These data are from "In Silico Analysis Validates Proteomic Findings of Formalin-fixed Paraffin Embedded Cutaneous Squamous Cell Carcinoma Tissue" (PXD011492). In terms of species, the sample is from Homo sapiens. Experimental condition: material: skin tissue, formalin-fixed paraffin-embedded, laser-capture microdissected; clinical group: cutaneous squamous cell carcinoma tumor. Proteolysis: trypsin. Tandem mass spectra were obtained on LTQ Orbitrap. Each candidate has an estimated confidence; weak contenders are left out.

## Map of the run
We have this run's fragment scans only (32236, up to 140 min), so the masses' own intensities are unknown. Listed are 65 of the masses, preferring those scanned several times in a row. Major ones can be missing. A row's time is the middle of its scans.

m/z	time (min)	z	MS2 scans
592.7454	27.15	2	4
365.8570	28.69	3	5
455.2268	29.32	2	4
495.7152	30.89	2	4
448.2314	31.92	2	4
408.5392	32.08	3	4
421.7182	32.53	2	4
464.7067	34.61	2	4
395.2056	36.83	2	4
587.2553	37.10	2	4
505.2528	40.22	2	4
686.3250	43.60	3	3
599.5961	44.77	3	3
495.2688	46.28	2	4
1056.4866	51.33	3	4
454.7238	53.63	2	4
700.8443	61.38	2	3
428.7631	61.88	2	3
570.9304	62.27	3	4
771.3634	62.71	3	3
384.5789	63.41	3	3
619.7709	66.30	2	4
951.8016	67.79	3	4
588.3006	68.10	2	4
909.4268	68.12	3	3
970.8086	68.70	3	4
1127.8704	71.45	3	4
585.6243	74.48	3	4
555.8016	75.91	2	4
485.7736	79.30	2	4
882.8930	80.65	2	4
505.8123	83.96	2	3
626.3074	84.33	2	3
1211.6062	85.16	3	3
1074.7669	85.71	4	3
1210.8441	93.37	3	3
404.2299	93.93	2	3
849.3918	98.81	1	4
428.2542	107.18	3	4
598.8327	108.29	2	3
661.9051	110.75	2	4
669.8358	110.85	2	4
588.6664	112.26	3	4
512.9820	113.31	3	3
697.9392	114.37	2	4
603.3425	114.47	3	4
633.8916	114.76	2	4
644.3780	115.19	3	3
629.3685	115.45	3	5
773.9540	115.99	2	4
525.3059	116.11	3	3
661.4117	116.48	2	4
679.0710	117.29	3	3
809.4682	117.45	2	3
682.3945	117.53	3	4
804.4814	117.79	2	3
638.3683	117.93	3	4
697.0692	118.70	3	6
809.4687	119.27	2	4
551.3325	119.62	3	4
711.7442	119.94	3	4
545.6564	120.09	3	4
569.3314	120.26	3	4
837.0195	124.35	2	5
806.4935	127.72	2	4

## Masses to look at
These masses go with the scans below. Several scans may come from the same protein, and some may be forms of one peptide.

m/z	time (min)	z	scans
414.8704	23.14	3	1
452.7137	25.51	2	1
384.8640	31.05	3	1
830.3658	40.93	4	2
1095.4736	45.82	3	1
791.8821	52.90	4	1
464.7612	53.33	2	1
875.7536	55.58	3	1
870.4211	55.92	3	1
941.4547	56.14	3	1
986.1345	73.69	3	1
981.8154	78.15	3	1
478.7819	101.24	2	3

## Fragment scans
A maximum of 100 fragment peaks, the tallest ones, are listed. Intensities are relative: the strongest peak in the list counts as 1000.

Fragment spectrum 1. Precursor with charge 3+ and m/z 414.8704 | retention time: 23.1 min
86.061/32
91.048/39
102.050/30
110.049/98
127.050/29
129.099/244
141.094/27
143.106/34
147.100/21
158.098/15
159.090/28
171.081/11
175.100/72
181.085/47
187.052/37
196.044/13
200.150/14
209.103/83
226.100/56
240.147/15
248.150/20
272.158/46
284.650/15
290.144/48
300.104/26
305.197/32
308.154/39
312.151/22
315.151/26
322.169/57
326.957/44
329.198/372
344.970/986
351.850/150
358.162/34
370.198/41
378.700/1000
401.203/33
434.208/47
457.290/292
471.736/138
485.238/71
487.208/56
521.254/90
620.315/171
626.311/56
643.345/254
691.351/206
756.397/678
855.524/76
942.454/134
Ions assigned: {"y3": 329.198, "y4": 457.290, "y6": 643.345, "y7": 756.397, "y7++": 378.700, "y9": 942.454, "y9++": 471.736, "b5": 487.208, "y6-NH3": 626.311}
Candidate: GDKGEP(ox)GEKGPR
Confidence in the match: uncertain, 40%
Could also be: none of these (uncertain, 60%)
From: Collagen alpha-2(I) chain (COL1A2, P08123), if the peptide is right

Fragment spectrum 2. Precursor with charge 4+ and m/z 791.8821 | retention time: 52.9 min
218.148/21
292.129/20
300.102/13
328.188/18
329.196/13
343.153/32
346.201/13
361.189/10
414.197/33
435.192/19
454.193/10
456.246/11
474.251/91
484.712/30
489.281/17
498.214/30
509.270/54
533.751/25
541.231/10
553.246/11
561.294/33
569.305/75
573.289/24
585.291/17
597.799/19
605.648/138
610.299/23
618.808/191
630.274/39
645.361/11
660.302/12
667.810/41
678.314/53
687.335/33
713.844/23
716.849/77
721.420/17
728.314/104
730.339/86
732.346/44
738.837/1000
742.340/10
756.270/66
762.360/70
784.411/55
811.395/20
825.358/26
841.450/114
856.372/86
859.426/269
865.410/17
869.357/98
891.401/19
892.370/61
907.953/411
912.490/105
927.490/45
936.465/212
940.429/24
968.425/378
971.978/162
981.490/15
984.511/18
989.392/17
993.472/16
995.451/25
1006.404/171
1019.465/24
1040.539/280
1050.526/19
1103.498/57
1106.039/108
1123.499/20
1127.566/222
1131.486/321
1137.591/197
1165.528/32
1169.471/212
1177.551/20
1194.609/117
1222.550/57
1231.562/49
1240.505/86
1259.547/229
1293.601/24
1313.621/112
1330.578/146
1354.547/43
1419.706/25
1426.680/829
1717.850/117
Ions assigned: {"y3": 361.189, "y4": 489.281, "y6": 645.361, "y9": 927.490, "y10": 1040.539, "y11": 1137.591, "y11++": 569.305, "y12": 1194.609, "y12++": 597.799, "y15": 1419.706, "y19": 1717.850, "y19++": 859.426, "y19+++": 573.289, "y20++": 907.953, "y20+++": 605.648, "y21++": 936.465, "y22++": 971.978, "b8": 742.340, "b10": 856.372, "b12++": 533.751, "b13": 1123.499, "b14": 1222.550, "b15": 1293.601, "b13-H2O++": 553.246}
Candidate: GAP(ox)GEKGEGGPP(ox)GVAGPPGGSGPAGPP(ox)GPQGVKGER
Confidence in the match: outside chance, 35%
Could also be: none of these (favoured, 65%)
From: Collagen alpha-1(III) chain (COL3A1, P02461), if the peptide is right

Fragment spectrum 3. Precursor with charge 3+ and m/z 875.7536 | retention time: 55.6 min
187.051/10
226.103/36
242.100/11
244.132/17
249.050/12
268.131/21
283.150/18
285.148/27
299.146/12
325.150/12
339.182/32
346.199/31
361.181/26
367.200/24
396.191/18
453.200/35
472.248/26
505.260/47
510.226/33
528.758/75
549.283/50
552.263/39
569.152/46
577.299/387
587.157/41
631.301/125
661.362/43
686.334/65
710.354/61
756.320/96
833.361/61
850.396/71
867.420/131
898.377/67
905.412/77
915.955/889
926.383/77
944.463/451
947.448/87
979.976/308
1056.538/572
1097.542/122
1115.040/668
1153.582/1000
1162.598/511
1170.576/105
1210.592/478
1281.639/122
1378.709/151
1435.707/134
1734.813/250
Ions assigned: {"y3": 361.181, "y9++": 472.248, "y10": 1056.538, "y11": 1153.582, "y11++": 577.299, "y12": 1210.592, "y13": 1281.639, "y14": 1378.709, "y15": 1435.707, "y19++": 867.420, "y20++": 915.955, "y21++": 944.463, "y22++": 979.976, "internal GGPP(ox)": 325.150}
Candidate: GEGGPP(ox)GVAGPPGGSGPAGPP(ox)GP(ox)QGVKGER
Confidence in the match: outside chance, 35%
Could also be: none of these (favoured, 65%)
From: Collagen alpha-1(III) chain (COL3A1, P02461), if the peptide is right

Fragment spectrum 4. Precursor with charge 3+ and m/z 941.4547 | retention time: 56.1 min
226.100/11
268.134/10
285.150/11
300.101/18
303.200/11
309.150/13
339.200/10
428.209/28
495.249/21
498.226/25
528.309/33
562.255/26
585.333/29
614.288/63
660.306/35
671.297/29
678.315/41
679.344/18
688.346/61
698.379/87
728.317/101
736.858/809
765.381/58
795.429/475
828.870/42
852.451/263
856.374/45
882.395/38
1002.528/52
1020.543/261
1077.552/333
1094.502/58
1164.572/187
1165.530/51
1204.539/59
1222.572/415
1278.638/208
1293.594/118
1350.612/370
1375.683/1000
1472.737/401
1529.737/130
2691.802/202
Ions assigned: {"y3": 303.200, "y5": 528.309, "y6": 585.333, "y7": 698.379, "y8": 795.429, "y9": 852.451, "y11": 1020.543, "y12": 1077.552, "y15": 1278.638, "y16": 1375.683, "y16++": 688.346, "y17": 1472.737, "y18++": 765.381, "b10": 856.374, "b13++": 562.255, "b14": 1222.572, "b15": 1293.594, "b16": 1350.612, "y16-H2O++": 679.344, "b14-H2O": 1204.539, "internal P(ox)GEK": 428.209, "internal PP(ox)GVAG": 495.249}
Candidate: GAP(ox)GEKGEGGPP(ox)GVAGPPGGSGPAGPP(ox)GPQGVK
Confidence in the match: outside chance, 35%
Could also be: none of these (favoured, 65%)
From: Collagen alpha-1(III) chain (COL3A1, P02461), if the peptide is right

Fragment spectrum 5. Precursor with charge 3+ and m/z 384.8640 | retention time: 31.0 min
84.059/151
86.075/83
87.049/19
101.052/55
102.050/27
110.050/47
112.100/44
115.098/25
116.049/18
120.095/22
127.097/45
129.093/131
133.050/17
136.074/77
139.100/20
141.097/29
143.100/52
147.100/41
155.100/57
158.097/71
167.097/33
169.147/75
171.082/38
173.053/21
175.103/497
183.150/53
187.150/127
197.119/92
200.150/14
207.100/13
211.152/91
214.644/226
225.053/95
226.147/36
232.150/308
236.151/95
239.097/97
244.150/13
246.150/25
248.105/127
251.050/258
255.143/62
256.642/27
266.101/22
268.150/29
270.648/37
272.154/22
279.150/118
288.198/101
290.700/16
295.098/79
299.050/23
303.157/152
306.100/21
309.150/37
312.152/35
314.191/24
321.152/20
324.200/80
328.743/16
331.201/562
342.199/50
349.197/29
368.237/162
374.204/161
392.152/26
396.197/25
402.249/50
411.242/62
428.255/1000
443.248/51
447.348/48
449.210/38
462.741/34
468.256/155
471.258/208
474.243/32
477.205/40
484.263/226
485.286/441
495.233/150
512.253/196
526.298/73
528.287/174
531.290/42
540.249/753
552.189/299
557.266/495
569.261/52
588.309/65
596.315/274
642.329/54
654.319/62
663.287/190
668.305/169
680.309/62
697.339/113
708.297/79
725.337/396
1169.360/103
Ions assigned: {"y4": 428.255, "y5": 485.286, "y9++": 471.258, "b5": 540.249, "b6": 668.305, "b7": 725.337, "y4-NH3": 411.242, "y5-NH3": 468.256, "y6-NH3": 596.315, "y9-NH3++": 462.741, "b7-NH3": 708.297, "a7": 697.339}
Candidate: (cam)-GPRGDQGPVGR
Confidence in the match: outside chance, 30%
Could also be: none of these (favoured, 70%)
From: Collagen alpha-2(I) chain (COL1A2, P08123), if the peptide is right

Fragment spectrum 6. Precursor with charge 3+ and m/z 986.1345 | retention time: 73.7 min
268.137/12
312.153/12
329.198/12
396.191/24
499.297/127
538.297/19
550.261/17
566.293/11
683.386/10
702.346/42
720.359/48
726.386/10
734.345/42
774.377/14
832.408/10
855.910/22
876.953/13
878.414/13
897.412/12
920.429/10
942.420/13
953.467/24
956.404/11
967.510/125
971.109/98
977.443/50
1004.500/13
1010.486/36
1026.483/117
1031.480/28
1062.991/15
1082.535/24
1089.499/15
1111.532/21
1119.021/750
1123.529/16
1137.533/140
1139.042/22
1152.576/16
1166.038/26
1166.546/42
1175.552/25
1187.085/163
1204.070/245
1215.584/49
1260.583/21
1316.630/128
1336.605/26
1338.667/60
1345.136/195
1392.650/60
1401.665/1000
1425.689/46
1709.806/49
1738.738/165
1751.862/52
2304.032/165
Ions assigned: {"y5": 499.297, "y11": 1026.483, "y15++": 734.345, "y21++": 977.443, "y24++": 1119.021, "y25++": 1175.552, "y26++": 1204.070, "y28++": 1316.630, "y29++": 1345.136, "y30++": 1401.665, "b6": 550.261, "b8": 720.359, "y14-H2O": 1336.605, "y25-H2O++": 1166.546, "y30-H2O++": 1392.650, "b8-H2O": 702.346, "b14-NH3": 1215.584}
Candidate: GPP(ox)GPQGLP(ox)GLAGTAGEP(ox)GRDGNPGSDGLPGR
Confidence in the match: uncertain, 40%
Could also be: none of these (uncertain, 60%)
From: Collagen alpha-1(III) chain (COL3A1, P02461), if the peptide is right

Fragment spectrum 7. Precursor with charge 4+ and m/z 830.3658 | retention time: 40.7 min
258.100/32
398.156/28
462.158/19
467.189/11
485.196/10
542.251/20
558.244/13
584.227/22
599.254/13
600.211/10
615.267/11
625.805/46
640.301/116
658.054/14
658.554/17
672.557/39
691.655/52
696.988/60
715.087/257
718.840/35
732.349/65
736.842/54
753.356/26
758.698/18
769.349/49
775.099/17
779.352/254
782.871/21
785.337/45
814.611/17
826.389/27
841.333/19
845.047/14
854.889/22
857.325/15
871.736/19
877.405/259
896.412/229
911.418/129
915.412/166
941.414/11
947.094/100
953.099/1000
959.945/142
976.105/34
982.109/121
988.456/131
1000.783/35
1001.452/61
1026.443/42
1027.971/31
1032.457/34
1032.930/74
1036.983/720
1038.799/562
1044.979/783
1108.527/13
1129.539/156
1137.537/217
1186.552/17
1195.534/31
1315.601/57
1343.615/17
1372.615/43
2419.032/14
Ions assigned: {"y13++": 625.805, "y15++": 718.840, "y16++": 782.871, "y17++": 826.389, "y18++": 854.889, "y19++": 911.418, "y20++": 959.945, "y20+++": 640.301, "y21++": 988.456, "y22++": 1044.979, "y22+++": 696.988, "y24++": 1137.537, "y24+++": 758.698, "y27+++": 845.047, "y28++": 1315.601, "y28+++": 877.405, "y29+++": 896.412, "y30++": 1372.615, "y30+++": 915.412, "y31+++": 953.099, "y32+++": 982.109, "y34+++": 1038.799, "y34++++": 779.352, "b5": 462.158, "internal P(ox)GSP(ox)GG": 485.196, "internal PGSDGK": 542.251}
Candidate: GM(ox)P(ox)GSP(ox)GGPGSDGKP(ox)GPP(ox)GSQGESGRP(ox)GPP(ox)GPSGPR
Confidence in the match: outside chance, 30%
Could also be: none of these (favoured, 70%)
From: Collagen alpha-1(III) chain (COL3A1, P02461), if the peptide is right

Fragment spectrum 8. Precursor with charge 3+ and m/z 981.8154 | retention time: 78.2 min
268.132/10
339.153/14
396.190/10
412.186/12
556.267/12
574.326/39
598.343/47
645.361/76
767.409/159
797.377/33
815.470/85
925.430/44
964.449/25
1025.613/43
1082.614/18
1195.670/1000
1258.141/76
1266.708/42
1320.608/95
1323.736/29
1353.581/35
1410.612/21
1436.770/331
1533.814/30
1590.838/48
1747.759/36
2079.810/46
Ions assigned: {"y6": 574.326, "y7": 645.361, "y9": 815.470, "y11": 1025.613, "y12": 1082.614, "y13": 1195.670, "y13++": 598.343, "y14": 1266.708, "y15": 1323.736, "y16": 1436.770, "y17": 1533.814, "y17++": 767.409, "y18": 1590.838, "y28++": 1258.141, "b15": 1353.581, "b16": 1410.612}
Candidate: GDAGQP(ox)GEKGSPGAQGPP(ox)GAP(ox)GPLGIAGITGAR
Confidence in the match: outside chance, 20%
Could also be: GDAGQPGEKGSP(ox)GAQGPP(ox)GAP(ox)GPLGIAGITGAR (outside chance, 20%); none of these (uncertain, 60%)
Too few site-determining ions to place the modification firmly.
From: Collagen alpha-1(III) chain (COL3A1, P02461), if the peptide is right

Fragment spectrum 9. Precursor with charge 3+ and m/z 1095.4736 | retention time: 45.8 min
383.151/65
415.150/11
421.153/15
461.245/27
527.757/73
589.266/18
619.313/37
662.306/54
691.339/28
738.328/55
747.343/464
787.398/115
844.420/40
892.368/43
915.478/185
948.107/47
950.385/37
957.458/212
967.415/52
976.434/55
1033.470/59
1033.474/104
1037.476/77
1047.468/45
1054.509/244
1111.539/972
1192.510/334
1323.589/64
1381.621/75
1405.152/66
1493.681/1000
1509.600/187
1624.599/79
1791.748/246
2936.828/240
Ions assigned: {"y4": 461.245, "y6": 619.313, "y8": 787.398, "y9": 844.420, "y10": 957.458, "y11": 1054.509, "y11++": 527.757, "y12": 1111.539, "y14": 1323.589, "y14++": 662.306, "y16": 1493.681, "y16++": 747.343, "b11": 892.368, "b14": 1192.510, "b20": 1791.748, "y11-NH3": 1037.476, "y16-H2O++": 738.328, "b8-H2O": 589.266, "internal P(ox)GPD": 383.151}
Candidate: GPAGP(ox)PGGP(ox)GDKGDP(ox)GEDGQP(ox)GPDGPP(ox)GPAGTTGQR
Confidence in the match: outside chance, 20%
Could also be: GP(ox)AGPPGGP(ox)GDKGDP(ox)GEDGQP(ox)GPDGPP(ox)GPAGTTGQR (outside chance, 20%); none of these (uncertain, 60%)
Too few site-determining ions to place the modification firmly.
From: Collagen alpha-2(V) chain (COL5A2, P05997), if the peptide is right

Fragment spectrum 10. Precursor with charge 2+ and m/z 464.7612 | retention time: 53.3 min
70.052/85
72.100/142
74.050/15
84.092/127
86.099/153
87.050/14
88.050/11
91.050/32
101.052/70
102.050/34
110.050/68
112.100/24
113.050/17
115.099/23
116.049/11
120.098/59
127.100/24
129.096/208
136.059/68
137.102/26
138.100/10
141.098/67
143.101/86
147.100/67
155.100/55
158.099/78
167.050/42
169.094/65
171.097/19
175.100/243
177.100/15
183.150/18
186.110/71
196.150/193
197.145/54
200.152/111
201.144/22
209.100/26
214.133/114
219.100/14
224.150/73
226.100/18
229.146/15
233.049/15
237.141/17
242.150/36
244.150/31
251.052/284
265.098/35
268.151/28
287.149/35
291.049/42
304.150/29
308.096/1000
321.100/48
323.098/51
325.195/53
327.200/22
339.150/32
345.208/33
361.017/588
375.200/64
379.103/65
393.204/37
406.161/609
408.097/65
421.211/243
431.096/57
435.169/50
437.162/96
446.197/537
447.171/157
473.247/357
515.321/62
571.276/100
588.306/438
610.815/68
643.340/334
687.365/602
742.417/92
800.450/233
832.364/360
Ions assigned: {"y3": 375.200, "y5": 588.306, "y6": 687.365, "y7": 800.450, "b2": 242.150, "y5-NH3": 571.276, "imm L/I": 86.099}
Candidate: QLVNVAER
Confidence in the match: outside chance, 25%
Could also be: none of these (favoured, 75%)
From: Collagen alpha-6(VI) chain (COL6A6, A6NMZ7), if the peptide is right

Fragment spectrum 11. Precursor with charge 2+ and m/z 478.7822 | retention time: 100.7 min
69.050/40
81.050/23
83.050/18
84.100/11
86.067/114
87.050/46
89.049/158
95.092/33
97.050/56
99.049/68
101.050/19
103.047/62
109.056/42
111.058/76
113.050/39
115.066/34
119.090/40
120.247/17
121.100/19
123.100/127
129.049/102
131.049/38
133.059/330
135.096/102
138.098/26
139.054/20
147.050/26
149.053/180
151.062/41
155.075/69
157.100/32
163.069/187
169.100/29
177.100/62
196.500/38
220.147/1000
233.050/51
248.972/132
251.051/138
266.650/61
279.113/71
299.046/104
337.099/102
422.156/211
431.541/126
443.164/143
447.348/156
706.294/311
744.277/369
Ions assigned: nothing assigned
Candidate: no peptide assigned

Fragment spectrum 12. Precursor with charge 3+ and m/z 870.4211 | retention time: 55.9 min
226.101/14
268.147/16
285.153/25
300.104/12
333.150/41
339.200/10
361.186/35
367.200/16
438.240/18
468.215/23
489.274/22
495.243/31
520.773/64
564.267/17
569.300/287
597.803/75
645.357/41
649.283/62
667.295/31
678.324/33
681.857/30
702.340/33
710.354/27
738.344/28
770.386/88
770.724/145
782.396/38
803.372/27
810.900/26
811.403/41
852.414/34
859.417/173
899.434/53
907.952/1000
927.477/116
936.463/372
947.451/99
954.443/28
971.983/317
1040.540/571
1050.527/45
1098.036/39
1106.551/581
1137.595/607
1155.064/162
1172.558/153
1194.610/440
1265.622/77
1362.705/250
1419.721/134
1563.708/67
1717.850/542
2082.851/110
Ions assigned: {"y3": 361.186, "y4": 489.274, "y6": 645.357, "y10": 1040.540, "y10++": 520.773, "y11": 1137.595, "y11++": 569.300, "y12": 1194.610, "y12++": 597.803, "y14": 1362.705, "y14++": 681.857, "y15": 1419.721, "y17++": 782.396, "y18++": 810.900, "y19": 1717.850, "y19++": 859.417, "y20++": 907.952, "y21++": 936.463, "y22++": 971.983, "y25++": 1106.551, "y26++": 1155.064, "b8": 667.295, "b9": 738.344, "y20-NH3++": 899.434, "y25-NH3++": 1098.036, "b8-H2O": 649.283, "internal QGV": 285.153, "y18++ isotope": 811.403}
Candidate: GEGGPP(ox)GVAGPPGGSGPAGPP(ox)GPQGVKGER
Confidence in the match: favoured, 70%
Could also be: none of these (outside chance, 30%)
From: Collagen alpha-1(III) chain (COL3A1, P02461), if the peptide is right

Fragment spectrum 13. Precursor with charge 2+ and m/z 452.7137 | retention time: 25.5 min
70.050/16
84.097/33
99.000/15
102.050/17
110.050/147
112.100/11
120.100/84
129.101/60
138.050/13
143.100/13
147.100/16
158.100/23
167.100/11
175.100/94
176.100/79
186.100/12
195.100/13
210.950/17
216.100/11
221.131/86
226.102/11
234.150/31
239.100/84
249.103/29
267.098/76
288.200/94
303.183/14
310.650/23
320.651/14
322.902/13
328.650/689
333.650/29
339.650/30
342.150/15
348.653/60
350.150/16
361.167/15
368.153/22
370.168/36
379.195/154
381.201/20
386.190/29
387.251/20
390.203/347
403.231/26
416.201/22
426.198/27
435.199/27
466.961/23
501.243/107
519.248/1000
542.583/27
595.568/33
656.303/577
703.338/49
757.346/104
Ions assigned: {"y3": 390.203, "y4": 519.248, "y5": 656.303, "y5++": 328.650, "y6": 757.346, "y4-H2O": 501.243, "y6-H2O++": 370.168, "b4-H2O++": 249.103, "a2": 221.131, "internal THE": 368.153}
Candidate: FTHESQR
Confidence in the match: secure, 99%
Could also be: none close
From: Delta(24)-sterol reductase (DHCR24, Q15392)

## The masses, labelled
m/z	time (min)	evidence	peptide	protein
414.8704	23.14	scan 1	GDKGEP(ox)GEKGPR (only a guess)	COL1A2, if the peptide is right
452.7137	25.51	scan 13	FTHESQR	DHCR24
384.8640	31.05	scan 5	(cam)-GPRGDQGPVGR (only a guess)	COL1A2, if the peptide is right
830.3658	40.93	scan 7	GM(ox)P(ox)GSP(ox)GGPGSDGKP(ox)GPP(ox)GSQGESGRP(ox)GPP(ox)GPSGPR (only a guess)	COL3A1, if the peptide is right
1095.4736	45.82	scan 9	GPAGP(ox)PGGP(ox)GDKGDP(ox)GEDGQP(ox)GPDGPP(ox)GPAGTTGQR (only a guess)	COL5A2, if the peptide is right
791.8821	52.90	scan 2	GAP(ox)GEKGEGGPP(ox)GVAGPPGGSGPAGPP(ox)GPQGVKGER (only a guess)	COL3A1, if the peptide is right
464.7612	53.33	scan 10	QLVNVAER (only a guess)	COL6A6, if the peptide is right
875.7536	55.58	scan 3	GEGGPP(ox)GVAGPPGGSGPAGPP(ox)GP(ox)QGVKGER (only a guess)	COL3A1, if the peptide is right
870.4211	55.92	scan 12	GEGGPP(ox)GVAGPPGGSGPAGPP(ox)GPQGVKGER (uncertain)	COL3A1, if the peptide is right
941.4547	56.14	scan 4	GAP(ox)GEKGEGGPP(ox)GVAGPPGGSGPAGPP(ox)GPQGVK (only a guess)	COL3A1, if the peptide is right
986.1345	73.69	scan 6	GPP(ox)GPQGLP(ox)GLAGTAGEP(ox)GRDGNPGSDGLPGR (only a guess)	COL3A1, if the peptide is right
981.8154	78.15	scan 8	GDAGQP(ox)GEKGSPGAQGPP(ox)GAP(ox)GPLGIAGITGAR (only a guess)	COL3A1, if the peptide is right
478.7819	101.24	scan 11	no label	-